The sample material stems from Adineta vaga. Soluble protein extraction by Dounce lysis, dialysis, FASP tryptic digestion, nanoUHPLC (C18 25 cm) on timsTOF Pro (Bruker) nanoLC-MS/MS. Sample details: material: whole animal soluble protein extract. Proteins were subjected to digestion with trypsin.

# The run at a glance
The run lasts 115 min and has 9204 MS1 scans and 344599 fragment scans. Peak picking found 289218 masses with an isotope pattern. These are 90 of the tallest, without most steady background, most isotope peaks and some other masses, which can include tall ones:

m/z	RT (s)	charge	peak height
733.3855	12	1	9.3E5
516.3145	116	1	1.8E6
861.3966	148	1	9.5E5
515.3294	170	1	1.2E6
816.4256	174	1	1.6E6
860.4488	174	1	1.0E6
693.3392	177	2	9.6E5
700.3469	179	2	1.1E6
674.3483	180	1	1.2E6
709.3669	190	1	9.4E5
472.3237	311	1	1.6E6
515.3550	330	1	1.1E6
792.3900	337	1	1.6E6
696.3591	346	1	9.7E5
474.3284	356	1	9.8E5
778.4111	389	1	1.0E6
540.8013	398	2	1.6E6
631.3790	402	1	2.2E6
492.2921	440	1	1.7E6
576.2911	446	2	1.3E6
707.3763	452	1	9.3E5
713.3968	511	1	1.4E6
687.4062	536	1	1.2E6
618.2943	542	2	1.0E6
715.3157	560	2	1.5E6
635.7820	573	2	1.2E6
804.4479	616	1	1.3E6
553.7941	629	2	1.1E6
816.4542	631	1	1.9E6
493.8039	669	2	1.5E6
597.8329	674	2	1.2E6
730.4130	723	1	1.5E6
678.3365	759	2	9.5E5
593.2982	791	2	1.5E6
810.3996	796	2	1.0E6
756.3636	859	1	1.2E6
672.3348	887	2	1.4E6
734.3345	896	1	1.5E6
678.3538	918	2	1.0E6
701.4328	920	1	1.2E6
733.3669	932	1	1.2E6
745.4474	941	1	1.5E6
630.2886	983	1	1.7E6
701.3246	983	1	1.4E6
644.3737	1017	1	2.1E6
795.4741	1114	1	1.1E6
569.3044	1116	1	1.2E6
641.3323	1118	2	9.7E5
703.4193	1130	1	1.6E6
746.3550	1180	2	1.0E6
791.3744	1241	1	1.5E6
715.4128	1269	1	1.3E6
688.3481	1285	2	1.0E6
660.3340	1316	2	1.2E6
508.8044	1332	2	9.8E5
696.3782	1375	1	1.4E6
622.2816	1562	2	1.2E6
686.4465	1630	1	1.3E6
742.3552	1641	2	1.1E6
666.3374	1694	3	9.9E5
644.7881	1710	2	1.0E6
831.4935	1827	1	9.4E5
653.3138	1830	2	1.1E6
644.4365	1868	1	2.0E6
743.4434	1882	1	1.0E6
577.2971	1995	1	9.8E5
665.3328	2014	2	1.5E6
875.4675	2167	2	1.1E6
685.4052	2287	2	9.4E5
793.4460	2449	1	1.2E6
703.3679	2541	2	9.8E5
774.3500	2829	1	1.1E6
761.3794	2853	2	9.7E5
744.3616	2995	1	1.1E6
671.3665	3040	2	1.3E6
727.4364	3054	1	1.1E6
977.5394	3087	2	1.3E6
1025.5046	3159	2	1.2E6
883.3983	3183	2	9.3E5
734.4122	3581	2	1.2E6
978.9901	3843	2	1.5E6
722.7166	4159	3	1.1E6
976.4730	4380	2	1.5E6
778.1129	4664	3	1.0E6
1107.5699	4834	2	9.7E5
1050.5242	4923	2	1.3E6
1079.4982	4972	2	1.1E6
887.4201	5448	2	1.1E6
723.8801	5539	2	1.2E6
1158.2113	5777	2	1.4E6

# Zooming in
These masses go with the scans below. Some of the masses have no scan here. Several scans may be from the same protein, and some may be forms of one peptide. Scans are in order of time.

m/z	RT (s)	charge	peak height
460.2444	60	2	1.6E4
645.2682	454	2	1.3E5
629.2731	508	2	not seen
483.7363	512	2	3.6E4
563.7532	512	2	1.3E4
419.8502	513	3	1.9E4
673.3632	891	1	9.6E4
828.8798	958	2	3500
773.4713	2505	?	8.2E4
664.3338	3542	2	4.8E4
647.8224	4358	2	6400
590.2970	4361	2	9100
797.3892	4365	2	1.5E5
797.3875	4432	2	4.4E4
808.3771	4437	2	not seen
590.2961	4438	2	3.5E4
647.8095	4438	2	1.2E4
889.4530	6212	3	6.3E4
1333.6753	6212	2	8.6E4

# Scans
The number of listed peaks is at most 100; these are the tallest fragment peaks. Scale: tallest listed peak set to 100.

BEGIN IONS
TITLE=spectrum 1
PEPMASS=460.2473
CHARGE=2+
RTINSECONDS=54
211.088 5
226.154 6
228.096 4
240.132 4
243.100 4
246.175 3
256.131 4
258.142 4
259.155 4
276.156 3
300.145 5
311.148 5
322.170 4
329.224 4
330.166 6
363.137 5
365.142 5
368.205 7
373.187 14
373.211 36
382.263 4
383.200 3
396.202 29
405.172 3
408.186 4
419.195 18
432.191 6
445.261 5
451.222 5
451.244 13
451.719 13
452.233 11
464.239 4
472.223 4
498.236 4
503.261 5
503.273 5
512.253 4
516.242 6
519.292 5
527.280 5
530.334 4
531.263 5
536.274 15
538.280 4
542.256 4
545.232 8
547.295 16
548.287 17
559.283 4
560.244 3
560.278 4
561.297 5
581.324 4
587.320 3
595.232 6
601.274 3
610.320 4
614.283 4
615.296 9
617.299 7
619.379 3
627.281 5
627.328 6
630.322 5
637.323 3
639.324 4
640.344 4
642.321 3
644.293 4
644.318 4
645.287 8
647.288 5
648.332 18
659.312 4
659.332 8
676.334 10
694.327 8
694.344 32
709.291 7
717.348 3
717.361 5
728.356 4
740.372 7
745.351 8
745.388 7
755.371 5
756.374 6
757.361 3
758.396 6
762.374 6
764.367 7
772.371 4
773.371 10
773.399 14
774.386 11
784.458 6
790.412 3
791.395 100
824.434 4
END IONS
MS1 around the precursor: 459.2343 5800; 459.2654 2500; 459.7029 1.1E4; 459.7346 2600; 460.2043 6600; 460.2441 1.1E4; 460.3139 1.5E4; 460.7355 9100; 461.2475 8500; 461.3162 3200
Assigned peaks:
226.15  b2
256.13  internal PGT
258.14  y2-H2O
276.16  y2
373.21  y3
396.20  y7 2+
419.20  internal PGTY
451.24  precursor-H2O 2+
519.29  a5
536.27  y4
547.30  b5
637.32  y5
645.29  internal PGTYPE
676.33  y6-H2O
694.34  y6
755.37  b7-H2O
791.40  y7
Possible peptides: {"KPGTYPEK": "99%"}
Protein: Saposin B-type domain-containing protein (EDS130_LOCUS25601, A0A814WQF1, Adineta ricciae)

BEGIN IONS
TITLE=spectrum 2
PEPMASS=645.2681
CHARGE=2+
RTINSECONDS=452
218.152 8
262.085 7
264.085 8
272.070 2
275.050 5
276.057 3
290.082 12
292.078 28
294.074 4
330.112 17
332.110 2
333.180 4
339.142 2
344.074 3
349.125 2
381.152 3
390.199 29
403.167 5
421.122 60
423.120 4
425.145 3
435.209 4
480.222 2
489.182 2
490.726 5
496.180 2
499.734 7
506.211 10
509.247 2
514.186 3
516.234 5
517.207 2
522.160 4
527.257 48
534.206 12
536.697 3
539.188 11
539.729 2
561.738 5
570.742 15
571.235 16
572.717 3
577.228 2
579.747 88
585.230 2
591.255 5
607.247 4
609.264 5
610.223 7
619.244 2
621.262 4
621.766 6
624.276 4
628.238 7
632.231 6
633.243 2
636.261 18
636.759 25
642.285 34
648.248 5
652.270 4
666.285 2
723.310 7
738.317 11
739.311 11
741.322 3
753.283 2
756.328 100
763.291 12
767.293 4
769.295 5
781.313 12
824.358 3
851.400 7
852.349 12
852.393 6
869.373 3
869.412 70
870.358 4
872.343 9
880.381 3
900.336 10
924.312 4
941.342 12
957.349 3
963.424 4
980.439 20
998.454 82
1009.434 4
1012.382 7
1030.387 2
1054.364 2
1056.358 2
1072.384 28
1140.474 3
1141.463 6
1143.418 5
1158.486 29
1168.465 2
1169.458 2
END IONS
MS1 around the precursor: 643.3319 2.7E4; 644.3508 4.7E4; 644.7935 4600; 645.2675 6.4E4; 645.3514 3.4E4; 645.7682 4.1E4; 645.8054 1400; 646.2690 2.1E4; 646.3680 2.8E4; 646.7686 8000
Assigned peaks:
218.15  y2
262.09  internal C(+57.02)E-CO
264.09  a2
272.07  internal C(+57.02)E-H2O
290.08  internal C(+57.02)E
292.08  b2
333.18  y3
381.15  internal HGDA
390.20  y4
403.17  internal C(+57.02)EI
421.12  b3
425.15  internal DHGD
435.21  y8 2+
480.22  internal INDH
490.73  y9-H2O 2+
499.73  y9 2+
506.21  a4
509.25  y5-H2O
517.21  internal C(+57.02)EIN
527.26  y5
534.21  b4
536.70  b9 2+
570.74  y10-H2O 2+
571.24  y10-NH3 2+
579.75  y10 2+
624.28  y6-H2O
636.26  precursor-H2O 2+
636.76  precursor-NH3 2+
642.29  y6
648.25  b5
738.32  y7-H2O
756.33  y7
851.40  y8-H2O
852.39  y8-NH3
869.41  y8
872.34  a7
900.34  b7
957.35  b8
980.44  y9-H2O
998.45  y9
1054.36  b9-H2O
1072.38  b9
1140.47  y10-H2O
1141.46  y10-NH3
1143.42  b10
1158.49  y10
Possible peptides: {"MC(+57.02)EINDHGDAK": "99%"}
Protein: a variant or close relative of Saposin B-type domain-containing protein (EDS130_LOCUS25601, A0A814WQF1, Adineta ricciae)

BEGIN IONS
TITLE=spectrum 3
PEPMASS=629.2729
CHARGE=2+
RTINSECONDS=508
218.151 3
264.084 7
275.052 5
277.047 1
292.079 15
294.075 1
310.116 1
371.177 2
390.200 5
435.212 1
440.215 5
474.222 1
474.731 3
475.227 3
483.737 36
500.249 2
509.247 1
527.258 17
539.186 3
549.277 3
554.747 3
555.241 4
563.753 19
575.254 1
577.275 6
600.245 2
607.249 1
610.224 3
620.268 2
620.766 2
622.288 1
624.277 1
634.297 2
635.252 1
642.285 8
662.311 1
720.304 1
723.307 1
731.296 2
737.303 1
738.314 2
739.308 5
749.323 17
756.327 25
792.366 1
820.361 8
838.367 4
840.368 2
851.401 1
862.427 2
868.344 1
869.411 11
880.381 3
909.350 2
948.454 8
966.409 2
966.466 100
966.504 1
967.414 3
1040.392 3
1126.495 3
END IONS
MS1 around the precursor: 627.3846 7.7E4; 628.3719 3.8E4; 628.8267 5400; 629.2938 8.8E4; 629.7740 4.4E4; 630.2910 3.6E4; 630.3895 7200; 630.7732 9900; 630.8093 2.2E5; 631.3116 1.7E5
Assigned peaks:
218.15  y2
264.08  a2
292.08  b2
310.12  internal DHG
371.18  internal C(+57.02)PI
390.20  y4
435.21  y8 2+
440.22  internal PIND
474.73  y9-H2O 2+
475.23  y9-NH3 2+
483.74  y9 2+
509.25  y5-H2O
527.26  y5
554.75  y10-H2O 2+
555.24  y10-NH3 2+
563.75  y10 2+
577.28  internal PINDH
620.27  precursor-H2O 2+
620.77  precursor-NH3 2+
624.28  y6-H2O
634.30  internal PINDHG
642.29  y6
731.30  b6
738.31  y7-H2O
739.31  y7-NH3
756.33  y7
851.40  y8-H2O
868.34  b7
869.41  y8
948.45  y9-H2O
966.47  y9
1040.39  b9
1126.50  y10
Possible peptides: {"MC(+57.02)PINDHGDAK": "99%"}
Protein: a variant or close relative of Saposin B-type domain-containing protein (EDS130_LOCUS25601, A0A814WQF1, Adineta ricciae)

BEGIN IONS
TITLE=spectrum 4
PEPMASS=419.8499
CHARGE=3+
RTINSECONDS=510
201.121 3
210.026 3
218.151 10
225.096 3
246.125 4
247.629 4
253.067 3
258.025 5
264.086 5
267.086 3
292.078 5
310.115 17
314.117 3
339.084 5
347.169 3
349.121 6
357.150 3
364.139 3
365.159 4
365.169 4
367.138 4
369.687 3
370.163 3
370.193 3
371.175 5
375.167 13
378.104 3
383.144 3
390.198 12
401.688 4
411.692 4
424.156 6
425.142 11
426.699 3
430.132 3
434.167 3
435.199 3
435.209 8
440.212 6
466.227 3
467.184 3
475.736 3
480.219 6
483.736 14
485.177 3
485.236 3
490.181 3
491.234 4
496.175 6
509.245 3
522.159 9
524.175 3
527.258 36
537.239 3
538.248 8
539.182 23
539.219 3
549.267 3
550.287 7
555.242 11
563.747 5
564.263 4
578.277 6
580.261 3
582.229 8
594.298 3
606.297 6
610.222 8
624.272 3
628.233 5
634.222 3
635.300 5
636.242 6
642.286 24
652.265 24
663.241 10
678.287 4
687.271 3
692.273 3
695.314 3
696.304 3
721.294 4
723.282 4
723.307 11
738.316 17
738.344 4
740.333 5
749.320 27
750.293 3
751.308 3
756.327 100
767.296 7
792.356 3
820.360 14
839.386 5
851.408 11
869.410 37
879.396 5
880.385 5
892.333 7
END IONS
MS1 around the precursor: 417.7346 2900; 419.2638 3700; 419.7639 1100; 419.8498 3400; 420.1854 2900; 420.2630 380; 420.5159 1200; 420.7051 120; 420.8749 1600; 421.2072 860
Same neutral mass as scan 3, at another charge and at about the same time. Recurring here: scan 3's y4, y5, y6, y7, y8, y8 2+, y9 2+ and y10 2+.
Assigned peaks:
201.12  y2-NH3
218.15  y2
264.09  a2
292.08  b2
310.12  internal DHG
367.14  internal NDH
371.18  internal C(+57.02)PI
390.20  y4
424.16  internal NDHG
425.14  internal DHGD
426.70  y8-NH3 2+
435.21  y8 2+
440.21  internal PIND
480.22  internal INDH
483.74  y9 2+
509.25  y5-H2O
527.26  y5
555.24  y10-NH3 2+
563.75  y10 2+
624.27  y6-H2O
642.29  y6
738.32  y7-H2O
756.33  y7
851.41  y8-H2O
869.41  y8
Possible peptides: {"MC(+57.02)PINDHGDAK": "99%"}
Protein: a variant or close relative of Saposin B-type domain-containing protein (EDS130_LOCUS25601, A0A814WQF1, Adineta ricciae)

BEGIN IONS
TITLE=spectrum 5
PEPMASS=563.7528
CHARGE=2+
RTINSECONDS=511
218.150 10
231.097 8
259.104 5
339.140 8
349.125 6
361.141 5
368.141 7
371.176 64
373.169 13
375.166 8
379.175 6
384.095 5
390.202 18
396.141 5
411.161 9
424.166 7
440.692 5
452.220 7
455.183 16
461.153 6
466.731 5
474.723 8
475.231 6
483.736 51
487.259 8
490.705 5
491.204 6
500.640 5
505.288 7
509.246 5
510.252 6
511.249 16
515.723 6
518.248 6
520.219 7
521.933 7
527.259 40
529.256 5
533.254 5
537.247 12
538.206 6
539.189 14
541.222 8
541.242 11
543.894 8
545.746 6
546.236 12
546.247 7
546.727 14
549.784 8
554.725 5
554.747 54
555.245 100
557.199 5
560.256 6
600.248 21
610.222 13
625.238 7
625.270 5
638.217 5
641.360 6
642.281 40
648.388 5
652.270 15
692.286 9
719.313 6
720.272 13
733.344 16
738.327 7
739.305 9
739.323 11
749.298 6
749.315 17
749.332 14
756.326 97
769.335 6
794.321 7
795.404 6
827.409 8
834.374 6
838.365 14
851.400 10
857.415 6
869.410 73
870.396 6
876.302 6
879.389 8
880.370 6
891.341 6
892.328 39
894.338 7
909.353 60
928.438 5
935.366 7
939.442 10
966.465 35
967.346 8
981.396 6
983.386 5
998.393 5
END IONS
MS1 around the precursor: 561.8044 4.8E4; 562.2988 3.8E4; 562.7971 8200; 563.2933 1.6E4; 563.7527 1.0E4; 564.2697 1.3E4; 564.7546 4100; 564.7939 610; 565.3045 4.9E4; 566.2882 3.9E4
Relative to scan 4, this peptide measures about 131.04 Da lighter. The two peak together, so the shorter may have broken off the longer in the ion source. Shared peaks include that scan's y2, y4, y5, y6, y7, y8 and y9 2+.
Assigned peaks:
218.15  y2
371.18  b3
373.17  y4-NH3
390.20  y4
455.18  b8 2+
474.72  y9-H2O 2+
475.23  y9-NH3 2+
483.74  y9 2+
490.71  b9 2+
491.20  b9 2+ M+1
509.25  y5-H2O
527.26  y5
554.75  precursor-H2O 2+
555.25  precursor-NH3 2+
600.25  b5
625.27  y6-NH3
642.28  y6
720.27  b6-NH3
738.33  y7-H2O
739.31  y7-NH3
756.33  y7
794.32  b7
851.40  y8-H2O
869.41  y8
891.34  b8-H2O
892.33  b8-NH3
909.35  b8
966.47  y9
Possible peptides: {"C(+57.02)PINDHGDAK": "99%"}
Protein: Saposin B-type domain-containing protein (EDS130_LOCUS25601, A0A814WQF1, Adineta ricciae)

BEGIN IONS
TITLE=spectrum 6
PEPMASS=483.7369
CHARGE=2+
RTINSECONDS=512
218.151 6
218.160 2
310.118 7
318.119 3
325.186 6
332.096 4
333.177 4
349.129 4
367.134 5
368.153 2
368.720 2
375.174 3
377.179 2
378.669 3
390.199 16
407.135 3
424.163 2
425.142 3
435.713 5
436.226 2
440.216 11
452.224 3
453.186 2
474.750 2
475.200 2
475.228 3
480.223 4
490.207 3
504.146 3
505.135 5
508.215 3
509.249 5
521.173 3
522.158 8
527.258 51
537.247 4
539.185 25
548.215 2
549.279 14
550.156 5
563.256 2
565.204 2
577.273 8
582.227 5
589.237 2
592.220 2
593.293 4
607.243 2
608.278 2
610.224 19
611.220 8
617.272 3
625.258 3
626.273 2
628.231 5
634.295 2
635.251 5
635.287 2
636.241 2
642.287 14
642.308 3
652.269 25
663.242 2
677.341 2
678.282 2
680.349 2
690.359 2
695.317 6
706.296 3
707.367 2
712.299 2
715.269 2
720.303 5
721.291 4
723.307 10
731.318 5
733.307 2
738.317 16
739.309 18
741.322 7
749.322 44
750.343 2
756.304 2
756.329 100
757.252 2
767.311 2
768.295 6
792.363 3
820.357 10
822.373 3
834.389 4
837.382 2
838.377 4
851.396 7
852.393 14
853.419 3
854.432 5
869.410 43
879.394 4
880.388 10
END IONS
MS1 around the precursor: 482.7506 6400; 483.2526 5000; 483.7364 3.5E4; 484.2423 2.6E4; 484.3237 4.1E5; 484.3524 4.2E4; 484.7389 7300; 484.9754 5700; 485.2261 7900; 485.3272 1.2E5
Compared with scan 5, the neutral mass is about 160.03 Da lighter. The two peak together, so the shorter may have broken off the longer in the ion source. Shared peaks include that scan's y2, y4, y5, y6, y7 and y8. Shifted by that mass: that scan's b5 to 440.22 (b4 here), b7 to 634.30 (b6 here), b8 to 749.32 (b7 here).
Assigned peaks:
218.15  y2
310.12  internal DHG
325.19  b3
333.18  y3
367.13  internal NDH
378.67  y7 2+
390.20  y4
425.14  internal DHGD
440.22  b4
475.23  precursor-NH3 2+
480.22  internal INDH
509.25  y5-H2O
527.26  y5
549.28  a5
577.27  b5
617.27  b6-NH3
625.26  y6-NH3
634.30  b6
642.29  y6
731.32  b7-H2O
738.32  y7-H2O
739.31  y7-NH3
749.32  b7
756.33  y7
792.36  a8
820.36  b8
851.40  y8-H2O
852.39  y8-NH3
869.41  y8
Possible peptides: {"PINDHGDAK": "99%"}
Protein: Saposin B-type domain-containing protein (EDS130_LOCUS25601, A0A814WQF1, Adineta ricciae)

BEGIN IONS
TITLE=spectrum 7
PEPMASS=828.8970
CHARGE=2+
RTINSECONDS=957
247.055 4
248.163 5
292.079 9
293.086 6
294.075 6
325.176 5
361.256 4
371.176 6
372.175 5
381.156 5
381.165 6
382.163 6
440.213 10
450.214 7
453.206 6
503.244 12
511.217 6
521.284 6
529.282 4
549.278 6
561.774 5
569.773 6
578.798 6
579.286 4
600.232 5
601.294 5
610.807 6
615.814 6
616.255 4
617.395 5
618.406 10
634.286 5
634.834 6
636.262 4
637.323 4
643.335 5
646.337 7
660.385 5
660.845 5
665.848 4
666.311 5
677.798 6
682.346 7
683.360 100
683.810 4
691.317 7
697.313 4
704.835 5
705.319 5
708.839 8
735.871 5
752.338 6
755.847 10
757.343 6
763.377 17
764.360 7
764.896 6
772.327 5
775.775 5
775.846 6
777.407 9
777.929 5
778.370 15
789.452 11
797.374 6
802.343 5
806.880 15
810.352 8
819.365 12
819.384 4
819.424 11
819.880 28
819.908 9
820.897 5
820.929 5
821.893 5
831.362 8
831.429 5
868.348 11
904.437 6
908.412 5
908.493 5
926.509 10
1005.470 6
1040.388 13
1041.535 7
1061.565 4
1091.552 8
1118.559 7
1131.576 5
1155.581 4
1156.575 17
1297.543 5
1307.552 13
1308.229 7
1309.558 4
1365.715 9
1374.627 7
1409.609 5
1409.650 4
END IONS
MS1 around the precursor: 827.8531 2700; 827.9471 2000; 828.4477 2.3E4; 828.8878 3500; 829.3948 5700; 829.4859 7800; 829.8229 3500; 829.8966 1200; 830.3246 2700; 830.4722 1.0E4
Compared with scan 3, this peptide measures about 399.25 Da heavier. Shared peaks include scan 3's b2, b7 and b9. Moved by the same mass: scan 3's y2 to 617.40 (y5 here), y4 to 789.45 (y7 here), y5 to 926.51 (y8 here), y6 to 1041.54 (y9 here), y7 to 1155.58 (y10 here).
Assigned peaks:
248.16  y2
292.08  b2
371.18  internal C(+57.02)PI
381.16  internal HGDA
440.21  internal PIND
569.77  y10-NH3 2+
616.26  b5
617.40  y5
634.83  y11 2+
683.36  y12 2+
705.32  b12 2+
755.85  b13 2+
763.38  y13 2+
789.45  y7
819.88  precursor-H2O 2+
868.35  b7
908.49  y8-H2O
926.51  y8
1040.39  b9
1041.54  y9
1155.58  y10
1365.72  y12
1409.65  b12
Possible peptides: {"MC(+57.02)PINDHGDAK(+57.02)ITK": "70%", "something else": "30%"}
Protein: a variant or close relative of Saposin B-type domain-containing protein (EDS130_LOCUS25601, A0A814WQF1, Adineta ricciae), if the peptide is right

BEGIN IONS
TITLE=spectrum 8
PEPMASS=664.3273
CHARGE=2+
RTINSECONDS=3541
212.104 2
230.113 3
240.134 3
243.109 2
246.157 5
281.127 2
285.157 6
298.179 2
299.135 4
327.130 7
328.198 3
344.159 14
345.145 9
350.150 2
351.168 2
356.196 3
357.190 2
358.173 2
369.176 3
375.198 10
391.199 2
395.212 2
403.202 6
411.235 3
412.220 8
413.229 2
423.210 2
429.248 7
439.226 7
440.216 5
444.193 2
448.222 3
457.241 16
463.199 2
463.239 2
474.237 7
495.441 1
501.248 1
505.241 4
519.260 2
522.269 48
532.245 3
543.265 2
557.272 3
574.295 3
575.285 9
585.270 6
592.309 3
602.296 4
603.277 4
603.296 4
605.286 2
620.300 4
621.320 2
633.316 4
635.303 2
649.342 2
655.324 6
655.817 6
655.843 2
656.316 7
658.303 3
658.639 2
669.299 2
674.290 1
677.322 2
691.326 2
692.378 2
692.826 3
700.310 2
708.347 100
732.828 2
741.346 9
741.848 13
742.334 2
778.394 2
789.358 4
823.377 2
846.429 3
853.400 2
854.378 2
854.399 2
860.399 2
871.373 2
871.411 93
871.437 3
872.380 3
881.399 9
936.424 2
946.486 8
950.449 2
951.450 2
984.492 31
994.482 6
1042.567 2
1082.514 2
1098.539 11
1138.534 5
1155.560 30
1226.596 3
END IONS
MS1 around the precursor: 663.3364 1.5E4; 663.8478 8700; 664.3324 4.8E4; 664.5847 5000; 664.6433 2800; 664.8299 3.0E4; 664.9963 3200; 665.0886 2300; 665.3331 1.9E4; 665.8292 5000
Assigned peaks:
212.10  b3-H2O
230.11  b3
243.11  internal AGN
246.16  y2
285.16  internal GNL
327.13  b4-NH3
344.16  b4
350.15  internal YW
356.20  internal AGNL
357.19  y3-H2O
358.17  y3-NH3
375.20  y3
391.20  internal NLY
429.25  a5
439.23  b5-H2O
440.22  b5-NH3
448.22  internal GNLY
457.24  b5
463.20  internal WFE
505.24  y4-NH3
522.27  y4
592.31  a6
602.30  b6-H2O
603.28  b6-NH3
605.29  y10-NH3 2+
620.30  b6
655.32  precursor-H2O 2+
655.82  precursor-NH3 2+
656.32  precursor-NH3 2+ M+1
691.33  y5-NH3
708.35  y5
789.36  b7-NH3
853.40  y6-H2O
854.38  y6-NH3
871.41  y6
936.42  b8-NH3
984.49  y7
1098.54  y8
1138.53  y9-NH3
1155.56  y9
1226.60  y10
Possible peptides: {"TAGNLYWFEAR": "99%"}
Protein: Saposin B-type domain-containing protein (EDS130_LOCUS25601, A0A814WQF1, Adineta ricciae)

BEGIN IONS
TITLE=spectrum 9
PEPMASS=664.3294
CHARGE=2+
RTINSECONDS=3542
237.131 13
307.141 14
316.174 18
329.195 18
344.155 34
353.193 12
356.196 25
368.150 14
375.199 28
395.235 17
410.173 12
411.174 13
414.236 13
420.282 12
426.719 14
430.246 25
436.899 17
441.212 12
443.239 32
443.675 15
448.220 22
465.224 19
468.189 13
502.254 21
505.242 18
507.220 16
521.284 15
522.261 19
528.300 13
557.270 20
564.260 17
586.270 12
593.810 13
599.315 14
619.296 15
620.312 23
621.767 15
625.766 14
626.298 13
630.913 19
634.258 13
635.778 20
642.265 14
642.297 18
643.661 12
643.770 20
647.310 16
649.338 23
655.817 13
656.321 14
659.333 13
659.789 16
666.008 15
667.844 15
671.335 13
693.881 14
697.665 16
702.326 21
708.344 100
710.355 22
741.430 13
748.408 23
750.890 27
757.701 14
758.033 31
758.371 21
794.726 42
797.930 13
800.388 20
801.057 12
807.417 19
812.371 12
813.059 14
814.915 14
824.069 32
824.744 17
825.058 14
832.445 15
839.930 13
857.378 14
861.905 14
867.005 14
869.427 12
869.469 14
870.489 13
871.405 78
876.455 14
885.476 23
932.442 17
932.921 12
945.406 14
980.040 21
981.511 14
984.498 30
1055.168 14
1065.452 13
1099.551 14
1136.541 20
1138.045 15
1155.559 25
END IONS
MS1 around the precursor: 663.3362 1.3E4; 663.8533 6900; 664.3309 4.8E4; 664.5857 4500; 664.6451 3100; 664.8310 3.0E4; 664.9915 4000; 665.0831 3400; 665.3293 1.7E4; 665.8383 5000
The same precursor as scan 8 and at about the same time. The peaks in common include scan 8's b4, b6, y3, y4, y5, y6, y7 and y9.
Assigned peaks:
344.16  b4
375.20  y3
448.22  internal GNLY
505.24  y4-NH3
522.26  y4
620.31  b6
655.82  precursor-NH3 2+
656.32  precursor-NH3 2+ M+1
708.34  y5
871.41  y6
984.50  y7
1065.45  b9-NH3
1155.56  y9
Possible peptides: {"TAGNLYWFEAR": "99%"}
Protein: Saposin B-type domain-containing protein (EDS130_LOCUS25601, A0A814WQF1, Adineta ricciae)

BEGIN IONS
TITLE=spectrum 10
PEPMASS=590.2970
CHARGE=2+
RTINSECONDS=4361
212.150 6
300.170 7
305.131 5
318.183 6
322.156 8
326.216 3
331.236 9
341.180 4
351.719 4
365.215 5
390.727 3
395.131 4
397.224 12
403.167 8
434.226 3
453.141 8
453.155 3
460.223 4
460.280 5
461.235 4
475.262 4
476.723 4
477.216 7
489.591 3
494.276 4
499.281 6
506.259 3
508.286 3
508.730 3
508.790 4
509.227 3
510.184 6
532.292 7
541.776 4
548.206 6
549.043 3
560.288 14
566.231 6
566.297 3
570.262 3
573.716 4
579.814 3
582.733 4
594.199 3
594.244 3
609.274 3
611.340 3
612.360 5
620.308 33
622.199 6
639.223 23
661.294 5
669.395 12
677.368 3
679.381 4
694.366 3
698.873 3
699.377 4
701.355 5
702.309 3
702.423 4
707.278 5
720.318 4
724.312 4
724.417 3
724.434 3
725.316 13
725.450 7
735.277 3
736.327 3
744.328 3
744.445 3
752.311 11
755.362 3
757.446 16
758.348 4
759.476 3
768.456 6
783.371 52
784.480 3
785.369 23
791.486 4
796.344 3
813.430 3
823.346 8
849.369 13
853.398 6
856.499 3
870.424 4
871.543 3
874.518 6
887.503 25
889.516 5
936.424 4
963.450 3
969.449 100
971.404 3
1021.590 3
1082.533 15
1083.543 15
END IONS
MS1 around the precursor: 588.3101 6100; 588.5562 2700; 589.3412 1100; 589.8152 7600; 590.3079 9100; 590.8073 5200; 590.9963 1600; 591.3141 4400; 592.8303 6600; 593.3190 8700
Assigned peaks:
331.24  y3
397.22  b3
403.17  internal C(+57.02)EI
453.14  internal YC(+57.02)E
460.28  y4
476.72  y7-NH3 2+
510.18  internal WYC(+57.02)
532.29  a4
541.78  y8 2+
560.29  b4
566.23  internal YC(+57.02)EI
620.31  y5
639.22  internal WYC(+57.02)E
702.31  b5-H2O
720.32  b5
783.37  y6
849.37  b6
969.45  y7
1082.53  y8
1083.54  y8 M+1
Possible peptides: {"PIWYC(+57.02)EIAK": "99%"}
Protein: Saposin B-type domain-containing protein (EDS130_LOCUS25601, A0A814WQF1, Adineta ricciae)

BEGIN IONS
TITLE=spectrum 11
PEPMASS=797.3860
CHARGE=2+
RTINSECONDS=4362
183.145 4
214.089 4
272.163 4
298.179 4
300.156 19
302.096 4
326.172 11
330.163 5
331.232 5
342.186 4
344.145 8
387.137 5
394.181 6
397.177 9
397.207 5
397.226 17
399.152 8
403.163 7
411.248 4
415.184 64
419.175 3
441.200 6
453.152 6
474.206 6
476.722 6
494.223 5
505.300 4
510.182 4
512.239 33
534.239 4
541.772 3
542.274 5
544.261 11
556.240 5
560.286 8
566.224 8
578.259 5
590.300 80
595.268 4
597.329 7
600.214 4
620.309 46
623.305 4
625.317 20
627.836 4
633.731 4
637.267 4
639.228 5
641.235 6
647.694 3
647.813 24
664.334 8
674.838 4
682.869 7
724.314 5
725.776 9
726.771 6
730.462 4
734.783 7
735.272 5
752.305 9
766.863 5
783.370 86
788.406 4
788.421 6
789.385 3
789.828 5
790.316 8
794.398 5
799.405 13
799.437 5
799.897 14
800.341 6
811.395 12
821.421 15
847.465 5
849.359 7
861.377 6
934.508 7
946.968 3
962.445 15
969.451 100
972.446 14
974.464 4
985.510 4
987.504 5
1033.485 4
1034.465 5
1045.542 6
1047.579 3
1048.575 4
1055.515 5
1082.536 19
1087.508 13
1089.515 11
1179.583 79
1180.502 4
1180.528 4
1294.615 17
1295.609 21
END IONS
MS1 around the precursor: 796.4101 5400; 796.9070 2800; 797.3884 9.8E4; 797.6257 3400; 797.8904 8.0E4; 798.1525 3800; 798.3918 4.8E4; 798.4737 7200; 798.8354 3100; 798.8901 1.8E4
Compared with scan 10, this peptide measures about 414.18 Da heavier. The peaks in common include scan 10's y3, y5, y6, y7, y8 and y8 2+. Moved by the same mass: scan 10's b3 to 811.40 (b7 here), b4 to 974.46 (b8 here).
Assigned peaks:
272.16  a3
300.16  b3
326.17  internal LDP
331.23  y3
344.15  internal DLD
397.18  b4-H2O
397.23  internal PIW
403.16  internal C(+57.02)EI
415.18  b4
441.20  internal DLDP
474.21  internal C(+57.02)EIA
476.72  y7-NH3 2+
494.22  b5-H2O
510.18  internal WYC(+57.02)
512.24  b5
541.77  y8 2+
560.29  internal PIWY
590.30  y9 2+
597.33  a6
620.31  y5
625.32  b6
639.23  internal WYC(+57.02)E
647.81  y10 2+
783.37  y6
811.40  b7
849.36  internal PIWYC(+57.02)E
969.45  y7
974.46  b8
1082.54  y8
1179.58  y9
1294.62  y10
1295.61  y10 M+1
Possible peptides: {"ADLDPIWYC(+57.02)EIAK": "70%", "ADIDPIWYC(+57.02)EIAK": "30%"}
Mass alone cannot separate the I and L versions.
Protein: Saposin B-type domain-containing protein (EDS130_LOCUS25601, A0A814WQF1, Adineta ricciae)

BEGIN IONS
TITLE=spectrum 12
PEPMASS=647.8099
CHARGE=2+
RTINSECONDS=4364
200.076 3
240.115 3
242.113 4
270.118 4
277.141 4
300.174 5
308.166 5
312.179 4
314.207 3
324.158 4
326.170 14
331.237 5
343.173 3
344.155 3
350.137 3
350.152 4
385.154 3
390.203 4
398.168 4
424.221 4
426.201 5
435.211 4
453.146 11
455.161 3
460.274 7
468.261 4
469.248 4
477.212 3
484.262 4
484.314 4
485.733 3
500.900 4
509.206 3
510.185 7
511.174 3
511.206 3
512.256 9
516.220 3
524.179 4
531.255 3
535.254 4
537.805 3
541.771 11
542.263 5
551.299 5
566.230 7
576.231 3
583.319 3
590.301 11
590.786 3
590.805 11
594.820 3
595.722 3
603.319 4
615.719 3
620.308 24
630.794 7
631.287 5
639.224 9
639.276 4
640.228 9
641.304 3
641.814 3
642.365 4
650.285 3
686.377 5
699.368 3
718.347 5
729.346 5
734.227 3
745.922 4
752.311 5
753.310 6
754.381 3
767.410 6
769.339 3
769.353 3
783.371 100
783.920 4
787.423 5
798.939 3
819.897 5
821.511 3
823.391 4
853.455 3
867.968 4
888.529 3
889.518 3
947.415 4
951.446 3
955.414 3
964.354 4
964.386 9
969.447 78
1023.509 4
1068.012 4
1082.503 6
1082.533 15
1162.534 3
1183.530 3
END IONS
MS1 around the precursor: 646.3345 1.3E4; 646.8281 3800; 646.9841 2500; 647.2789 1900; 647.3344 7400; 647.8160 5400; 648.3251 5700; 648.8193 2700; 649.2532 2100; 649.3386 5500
Compared with scan 10, the neutral mass is about 115.03 Da heavier. The peaks in common include scan 10's y3, y4, y5, y6, y7, y8 and y8 2+. Moved by the same mass: scan 10's b3 to 512.26 (b4 here), b6 to 964.39 (b7 here).
Assigned peaks:
314.21  y3-NH3
326.17  b3
331.24  y3
350.15  internal WY
453.15  internal YC(+57.02)E
460.27  y4
512.26  b4
541.77  y8 2+
566.23  internal YC(+57.02)EI
590.30  y9 2+
590.81  y9 2+ M+1
620.31  y5
639.22  internal WYC(+57.02)E
783.37  y6
951.45  y7-H2O
964.39  b7
969.45  y7
1082.53  y8
Possible peptides: {"DPIWYC(+57.02)EIAK": "99%"}
Protein: Saposin B-type domain-containing protein (EDS130_LOCUS25601, A0A814WQF1, Adineta ricciae)

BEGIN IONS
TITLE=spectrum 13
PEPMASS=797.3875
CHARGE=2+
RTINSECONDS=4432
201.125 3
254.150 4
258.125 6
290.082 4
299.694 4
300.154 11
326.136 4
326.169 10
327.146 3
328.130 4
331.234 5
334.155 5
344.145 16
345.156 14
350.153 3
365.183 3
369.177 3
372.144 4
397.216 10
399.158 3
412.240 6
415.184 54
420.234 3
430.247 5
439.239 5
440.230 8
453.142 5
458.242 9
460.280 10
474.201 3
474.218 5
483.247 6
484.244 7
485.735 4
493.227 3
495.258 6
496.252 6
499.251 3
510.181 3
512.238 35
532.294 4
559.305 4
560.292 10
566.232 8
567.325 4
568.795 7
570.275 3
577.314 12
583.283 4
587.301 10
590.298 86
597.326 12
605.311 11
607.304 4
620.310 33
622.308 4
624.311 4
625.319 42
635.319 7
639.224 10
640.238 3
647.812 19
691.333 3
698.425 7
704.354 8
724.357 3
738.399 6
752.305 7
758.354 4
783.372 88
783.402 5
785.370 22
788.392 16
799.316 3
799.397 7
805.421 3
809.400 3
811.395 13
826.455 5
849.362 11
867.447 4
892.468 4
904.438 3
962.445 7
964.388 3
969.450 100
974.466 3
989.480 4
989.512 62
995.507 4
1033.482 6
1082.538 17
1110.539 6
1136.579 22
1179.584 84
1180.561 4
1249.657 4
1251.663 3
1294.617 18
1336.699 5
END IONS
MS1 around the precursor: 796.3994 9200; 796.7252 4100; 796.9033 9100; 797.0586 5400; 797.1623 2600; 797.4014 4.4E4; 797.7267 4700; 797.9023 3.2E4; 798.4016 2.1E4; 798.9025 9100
Against scan 12, this peptide measures about 299.16 Da heavier. Recurring here: that scan's y3, y4, y5, y6, y7, y8 and y9 2+. Shifted by that mass: that scan's b3 to 625.32 (b6 here), b4 to 811.40 (b7 here).
Assigned peaks:
201.13  y2-NH3
290.08  internal C(+57.02)E
300.15  b3
326.17  internal LDP
331.23  y3
344.15  internal DLD
350.15  internal WY
415.18  b4
453.14  internal YC(+57.02)E
460.28  y4
474.20  internal C(+57.02)EIA
484.24  a5
510.18  internal WYC(+57.02)
512.24  b5
560.29  internal PIWY
566.23  internal YC(+57.02)EI
590.30  y9 2+
597.33  a6
607.30  b6-H2O
620.31  y5
625.32  b6
639.22  internal WYC(+57.02)E
647.81  y10 2+
704.35  y11 2+
783.37  y6
783.40  a7
811.40  b7
849.36  internal PIWYC(+57.02)E
969.45  y7
974.47  b8
1082.54  y8
1179.58  y9
1294.62  y10
Possible peptides: {"ADLDPIWYC(+57.02)EIAK": "70%", "ADIDPIWYC(+57.02)EIAK": "30%"}
Mass alone cannot separate the I and L versions.
Protein: Saposin B-type domain-containing protein (EDS130_LOCUS25601, A0A814WQF1, Adineta ricciae)

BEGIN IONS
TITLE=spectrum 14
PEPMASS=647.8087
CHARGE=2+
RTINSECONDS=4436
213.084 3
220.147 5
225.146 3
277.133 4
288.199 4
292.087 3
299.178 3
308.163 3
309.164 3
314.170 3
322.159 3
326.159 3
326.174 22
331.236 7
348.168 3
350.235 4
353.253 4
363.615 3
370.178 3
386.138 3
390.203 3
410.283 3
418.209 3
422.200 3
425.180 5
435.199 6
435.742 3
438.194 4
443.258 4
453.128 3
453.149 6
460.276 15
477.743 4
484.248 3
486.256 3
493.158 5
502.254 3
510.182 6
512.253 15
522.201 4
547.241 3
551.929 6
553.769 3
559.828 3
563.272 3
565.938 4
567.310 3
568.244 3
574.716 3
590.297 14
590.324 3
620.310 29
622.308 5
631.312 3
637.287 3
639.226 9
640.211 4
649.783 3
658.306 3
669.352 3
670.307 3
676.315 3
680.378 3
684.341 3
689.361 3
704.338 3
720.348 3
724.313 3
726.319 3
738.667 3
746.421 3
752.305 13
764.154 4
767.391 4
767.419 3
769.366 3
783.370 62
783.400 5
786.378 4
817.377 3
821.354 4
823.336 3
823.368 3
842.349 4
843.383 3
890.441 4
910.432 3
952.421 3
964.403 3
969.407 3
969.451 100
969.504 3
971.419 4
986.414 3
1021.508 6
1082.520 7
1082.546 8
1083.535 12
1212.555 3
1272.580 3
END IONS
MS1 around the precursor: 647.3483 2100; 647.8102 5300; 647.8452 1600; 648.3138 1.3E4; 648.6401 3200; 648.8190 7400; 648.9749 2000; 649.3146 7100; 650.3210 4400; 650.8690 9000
The same precursor as scan 12. Shared peaks include that scan's b7, y3, y4, y5, y6, y7, y8 and y9 2+.
Assigned peaks:
213.08  b2
308.16  b3-H2O
314.17  internal EIA
326.17  b3
331.24  y3
443.26  y4-NH3
453.15  internal YC(+57.02)E
460.28  y4
510.18  internal WYC(+57.02)
512.25  b4
590.30  y9 2+
620.31  y5
639.23  internal WYC(+57.02)E
783.37  y6
952.42  y7-NH3
964.40  b7
969.45  y7
1082.55  y8
Possible peptides: {"DPIWYC(+57.02)EIAK": "99%"}
Protein: Saposin B-type domain-containing protein (EDS130_LOCUS25601, A0A814WQF1, Adineta ricciae)

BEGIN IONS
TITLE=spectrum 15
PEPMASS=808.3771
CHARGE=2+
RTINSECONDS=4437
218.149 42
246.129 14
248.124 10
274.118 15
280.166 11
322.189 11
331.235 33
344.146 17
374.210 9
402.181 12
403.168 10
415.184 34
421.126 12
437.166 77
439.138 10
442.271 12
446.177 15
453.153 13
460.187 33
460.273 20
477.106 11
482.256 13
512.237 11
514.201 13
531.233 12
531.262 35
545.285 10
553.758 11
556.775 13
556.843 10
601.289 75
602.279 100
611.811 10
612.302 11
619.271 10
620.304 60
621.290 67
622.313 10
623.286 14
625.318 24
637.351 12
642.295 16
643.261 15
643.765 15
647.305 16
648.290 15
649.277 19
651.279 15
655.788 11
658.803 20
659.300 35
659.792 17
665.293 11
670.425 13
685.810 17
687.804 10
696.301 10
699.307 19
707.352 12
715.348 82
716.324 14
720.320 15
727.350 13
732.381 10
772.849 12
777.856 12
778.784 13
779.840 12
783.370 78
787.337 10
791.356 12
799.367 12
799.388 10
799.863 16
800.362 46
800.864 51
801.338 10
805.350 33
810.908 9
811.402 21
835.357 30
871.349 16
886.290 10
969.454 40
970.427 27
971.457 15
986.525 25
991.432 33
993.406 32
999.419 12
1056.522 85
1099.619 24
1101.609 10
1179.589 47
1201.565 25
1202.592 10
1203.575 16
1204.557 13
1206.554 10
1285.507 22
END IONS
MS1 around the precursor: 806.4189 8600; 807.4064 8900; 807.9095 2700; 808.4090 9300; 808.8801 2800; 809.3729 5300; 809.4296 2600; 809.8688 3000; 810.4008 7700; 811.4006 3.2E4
Assigned peaks:
218.15  y2
331.24  y3
344.15  internal DLD
415.18  b4
482.26  y4
512.24  b5
601.29  y9 2+
625.32  b6
642.30  y5
658.80  y10 2+
715.35  y11 2+
720.32  internal PIWYC(+57.02)
772.85  y12 2+
787.34  y6-H2O
799.37  precursor-H2O 2+
799.86  precursor-NH3 2+
805.35  y6
811.40  b7
991.43  y7
1201.57  y9
1285.51  b10
Possible peptides: {"ADLDPIWYC(+57.02)EIAK with a sodium ion in place of a proton (+21.982 Da) (unlocalised)": "45%", "ADIDPIWYC(+57.02)EIAK and a sodium ion in place of a proton (+21.982 Da), position not fixed by the fragments": "45%"}
Mass alone cannot separate the I and L versions.
Protein: Saposin B-type domain-containing protein (EDS130_LOCUS25601, A0A814WQF1, Adineta ricciae)

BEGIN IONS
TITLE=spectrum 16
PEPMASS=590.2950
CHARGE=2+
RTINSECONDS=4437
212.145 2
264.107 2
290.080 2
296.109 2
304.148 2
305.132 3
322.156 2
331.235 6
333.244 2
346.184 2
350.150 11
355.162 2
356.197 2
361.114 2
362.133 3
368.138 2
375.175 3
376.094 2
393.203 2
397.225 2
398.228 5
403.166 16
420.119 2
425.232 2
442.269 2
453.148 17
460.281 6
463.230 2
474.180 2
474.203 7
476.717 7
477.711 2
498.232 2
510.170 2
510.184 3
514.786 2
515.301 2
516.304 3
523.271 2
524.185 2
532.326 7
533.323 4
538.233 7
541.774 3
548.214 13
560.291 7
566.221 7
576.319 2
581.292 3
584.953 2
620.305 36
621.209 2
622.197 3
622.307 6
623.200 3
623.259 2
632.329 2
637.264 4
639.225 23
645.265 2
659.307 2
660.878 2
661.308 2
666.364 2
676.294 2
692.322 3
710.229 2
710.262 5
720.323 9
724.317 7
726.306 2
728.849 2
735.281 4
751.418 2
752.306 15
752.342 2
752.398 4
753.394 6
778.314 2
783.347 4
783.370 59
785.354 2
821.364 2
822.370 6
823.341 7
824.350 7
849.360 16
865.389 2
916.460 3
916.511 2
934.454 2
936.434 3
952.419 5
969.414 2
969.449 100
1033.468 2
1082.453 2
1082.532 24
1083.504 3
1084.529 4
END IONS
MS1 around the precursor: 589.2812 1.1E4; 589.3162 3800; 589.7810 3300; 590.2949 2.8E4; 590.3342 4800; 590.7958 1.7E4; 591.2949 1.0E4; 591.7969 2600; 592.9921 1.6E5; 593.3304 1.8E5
Same precursor as scan 10. Shared peaks include scan 10's b6, y3, y4, y5, y6, y7, y8 and y8 2+.
Assigned peaks:
290.08  internal C(+57.02)E
322.16  internal WY-CO
331.24  y3
350.15  internal WY
397.23  b3
403.17  internal C(+57.02)EI
442.27  y4-H2O
453.15  internal YC(+57.02)E
460.28  y4
474.20  internal C(+57.02)EIA
476.72  y7-NH3 2+
510.18  internal WYC(+57.02)
541.77  y8 2+
560.29  b4
581.29  precursor-H2O 2+
620.31  y5
639.23  internal WYC(+57.02)E
692.32  a5
720.32  b5
783.37  y6
821.36  a6
849.36  b6
952.42  y7-NH3
969.45  y7
1033.47  b8
1082.53  y8
Possible peptides: {"PIWYC(+57.02)EIAK": "99%"}
Protein: Saposin B-type domain-containing protein (EDS130_LOCUS25601, A0A814WQF1, Adineta ricciae)

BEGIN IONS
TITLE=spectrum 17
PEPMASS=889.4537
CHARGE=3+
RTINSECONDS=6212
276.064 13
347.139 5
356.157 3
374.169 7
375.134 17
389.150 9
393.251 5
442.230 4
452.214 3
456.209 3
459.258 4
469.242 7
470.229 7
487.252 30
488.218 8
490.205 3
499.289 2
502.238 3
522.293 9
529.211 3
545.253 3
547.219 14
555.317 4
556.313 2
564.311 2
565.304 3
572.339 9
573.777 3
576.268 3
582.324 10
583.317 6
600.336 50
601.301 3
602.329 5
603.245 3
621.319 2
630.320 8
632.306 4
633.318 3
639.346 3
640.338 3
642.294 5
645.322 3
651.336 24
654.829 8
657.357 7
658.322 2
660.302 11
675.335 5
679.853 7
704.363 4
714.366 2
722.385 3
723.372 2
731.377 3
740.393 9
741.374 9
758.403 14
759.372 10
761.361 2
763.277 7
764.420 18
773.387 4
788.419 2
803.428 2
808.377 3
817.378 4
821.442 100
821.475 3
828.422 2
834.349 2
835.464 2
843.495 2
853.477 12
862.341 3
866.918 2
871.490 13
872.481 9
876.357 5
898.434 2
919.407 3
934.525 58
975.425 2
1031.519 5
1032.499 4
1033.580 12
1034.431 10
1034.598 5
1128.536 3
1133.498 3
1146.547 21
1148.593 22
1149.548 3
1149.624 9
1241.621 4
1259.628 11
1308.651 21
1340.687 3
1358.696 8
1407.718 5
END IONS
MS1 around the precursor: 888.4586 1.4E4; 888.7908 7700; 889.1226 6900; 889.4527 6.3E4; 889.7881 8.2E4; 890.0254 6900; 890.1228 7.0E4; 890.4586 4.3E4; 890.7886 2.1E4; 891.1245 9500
Assigned peaks:
276.06  internal C(+57.02)D
356.16  b4-H2O
374.17  b4
375.13  internal VC(+57.02)D
389.15  internal IC(+57.02)D
459.26  y8-NH3 2+
469.24  b5-H2O
470.23  b5-NH3
487.25  b5
488.22  internal C(+57.02)DLV
572.34  a6
582.32  b6-H2O
600.34  b6
639.35  b7-H2O
654.83  y11 2+
657.36  b7
704.36  y12 2+
740.39  b8-H2O
741.37  b8-NH3
758.40  b8
835.46  y7
843.50  a9
853.48  b9-H2O
871.49  b9
898.43  y15 2+
934.53  y8
1031.52  b10
1128.54  b11-H2O
1146.55  b11
1241.62  b12-H2O
1259.63  b12
1308.65  y11
1340.69  b13-H2O
1358.70  b13
1407.72  y12
Possible peptides: {"TGSQLIGTIC(+57.02)DLVC(+57.02)DVVGIEEFIK": "99%"}
Protein: a variant or close relative of Saposin B-type domain-containing protein (EDS130_LOCUS25601, A0A814WQF1, Adineta ricciae)

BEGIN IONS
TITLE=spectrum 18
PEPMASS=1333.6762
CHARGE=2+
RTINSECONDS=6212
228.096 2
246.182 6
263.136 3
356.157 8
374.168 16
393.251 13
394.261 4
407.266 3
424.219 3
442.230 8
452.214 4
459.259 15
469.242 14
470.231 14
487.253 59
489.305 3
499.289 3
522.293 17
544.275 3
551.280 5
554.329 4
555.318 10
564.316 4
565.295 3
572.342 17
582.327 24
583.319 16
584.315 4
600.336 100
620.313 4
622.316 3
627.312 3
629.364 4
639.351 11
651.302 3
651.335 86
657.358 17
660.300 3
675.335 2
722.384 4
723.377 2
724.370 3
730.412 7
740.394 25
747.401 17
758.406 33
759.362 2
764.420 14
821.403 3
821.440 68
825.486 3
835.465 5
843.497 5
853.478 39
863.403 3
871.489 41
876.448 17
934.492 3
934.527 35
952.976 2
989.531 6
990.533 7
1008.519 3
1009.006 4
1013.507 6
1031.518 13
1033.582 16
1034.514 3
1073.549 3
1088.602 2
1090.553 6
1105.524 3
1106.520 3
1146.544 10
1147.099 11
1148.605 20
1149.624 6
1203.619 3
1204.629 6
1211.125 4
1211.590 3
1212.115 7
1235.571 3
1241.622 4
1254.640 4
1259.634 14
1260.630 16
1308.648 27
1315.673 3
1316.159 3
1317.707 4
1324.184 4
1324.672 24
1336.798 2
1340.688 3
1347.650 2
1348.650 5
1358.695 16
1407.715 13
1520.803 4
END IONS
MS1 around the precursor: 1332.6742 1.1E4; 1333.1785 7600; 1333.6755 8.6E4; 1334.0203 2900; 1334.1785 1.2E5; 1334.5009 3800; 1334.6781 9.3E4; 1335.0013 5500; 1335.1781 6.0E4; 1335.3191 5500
Same neutral mass as scan 17, in a different charge state and at about the same time. Recurring here: that scan's b10, b11, b12, b13, y7, y8, y11 and y12.
Assigned peaks:
228.10  b3-H2O
356.16  b4-H2O
374.17  b4
407.27  y3
459.26  a5
469.24  b5-H2O
470.23  b5-NH3
487.25  b5
572.34  a6
582.33  b6-H2O
600.34  b6
629.36  a7
639.35  b7-H2O
657.36  b7
730.41  a8
740.39  b8-H2O
758.41  b8
835.47  y7
843.50  a9
853.48  b9-H2O
871.49  b9
934.53  y8
1013.51  b10-H2O
1031.52  b10
1033.58  y9
1090.55  y19 2+
1146.54  b11
1147.10  y20 2+
1148.61  y10
1211.13  y21 2+
1241.62  b12-H2O
1254.64  y22 2+
1259.63  b12
1260.63  b12 M+1
1308.65  y11
1324.67  precursor-H2O 2+
1340.69  b13-H2O
1358.70  b13
1407.72  y12
1520.80  y13
Possible peptides: {"TGSQLIGTIC(+57.02)DLVC(+57.02)DVVGIEEFIK": "99%"}
Protein: a variant or close relative of Saposin B-type domain-containing protein (EDS130_LOCUS25601, A0A814WQF1, Adineta ricciae)

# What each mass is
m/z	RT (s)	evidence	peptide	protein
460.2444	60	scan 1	KPGTYPEK	Saposin B-type domain-containing protein (A0A814WQF1)
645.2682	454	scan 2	MC(+57.02)EINDHGDAK	a variant or close relative of Saposin B-type domain-containing protein (A0A814WQF1)
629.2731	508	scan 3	MC(+57.02)PINDHGDAK	a variant or close relative of Saposin B-type domain-containing protein (A0A814WQF1)
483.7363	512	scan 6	PINDHGDAK	Saposin B-type domain-containing protein (A0A814WQF1)
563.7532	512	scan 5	C(+57.02)PINDHGDAK	Saposin B-type domain-containing protein (A0A814WQF1)
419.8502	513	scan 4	MC(+57.02)PINDHGDAK	a variant or close relative of Saposin B-type domain-containing protein (A0A814WQF1)
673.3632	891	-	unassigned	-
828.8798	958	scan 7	MC(+57.02)PINDHGDAK(+57.02)ITK (uncertain)	a variant or close relative of Saposin B-type domain-containing protein (A0A814WQF1), if the peptide is right
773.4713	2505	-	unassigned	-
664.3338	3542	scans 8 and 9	TAGNLYWFEAR	Saposin B-type domain-containing protein (A0A814WQF1)
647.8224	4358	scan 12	DPIWYC(+57.02)EIAK	Saposin B-type domain-containing protein (A0A814WQF1)
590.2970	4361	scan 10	PIWYC(+57.02)EIAK	Saposin B-type domain-containing protein (A0A814WQF1)
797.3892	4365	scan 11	ADLDPIWYC(+57.02)EIAK (I or L uncertain)	Saposin B-type domain-containing protein (A0A814WQF1)
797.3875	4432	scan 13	ADLDPIWYC(+57.02)EIAK (I or L uncertain)	Saposin B-type domain-containing protein (A0A814WQF1)
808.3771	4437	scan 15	ADLDPIWYC(+57.02)EIAK with a sodium ion in place of a proton (+21.982 Da); the site is not settled (I or L uncertain)	Saposin B-type domain-containing protein (A0A814WQF1)
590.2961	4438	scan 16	PIWYC(+57.02)EIAK	Saposin B-type domain-containing protein (A0A814WQF1)
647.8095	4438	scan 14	DPIWYC(+57.02)EIAK	Saposin B-type domain-containing protein (A0A814WQF1)
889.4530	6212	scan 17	TGSQLIGTIC(+57.02)DLVC(+57.02)DVVGIEEFIK	a variant or close relative of Saposin B-type domain-containing protein (A0A814WQF1)
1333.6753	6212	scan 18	TGSQLIGTIC(+57.02)DLVC(+57.02)DVVGIEEFIK	a variant or close relative of Saposin B-type domain-containing protein (A0A814WQF1)

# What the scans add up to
- Scans 1, 2, 3, 4, 5, 6, 8, 9, 10, 11, 12, 13, 14, 15, 16, 17 and 18: 10 peptides of Saposin B-type domain-containing protein (EDS130_LOCUS25601, A0A814WQF1, Adineta ricciae) or of its close relatives. Scan 7 may belong here too.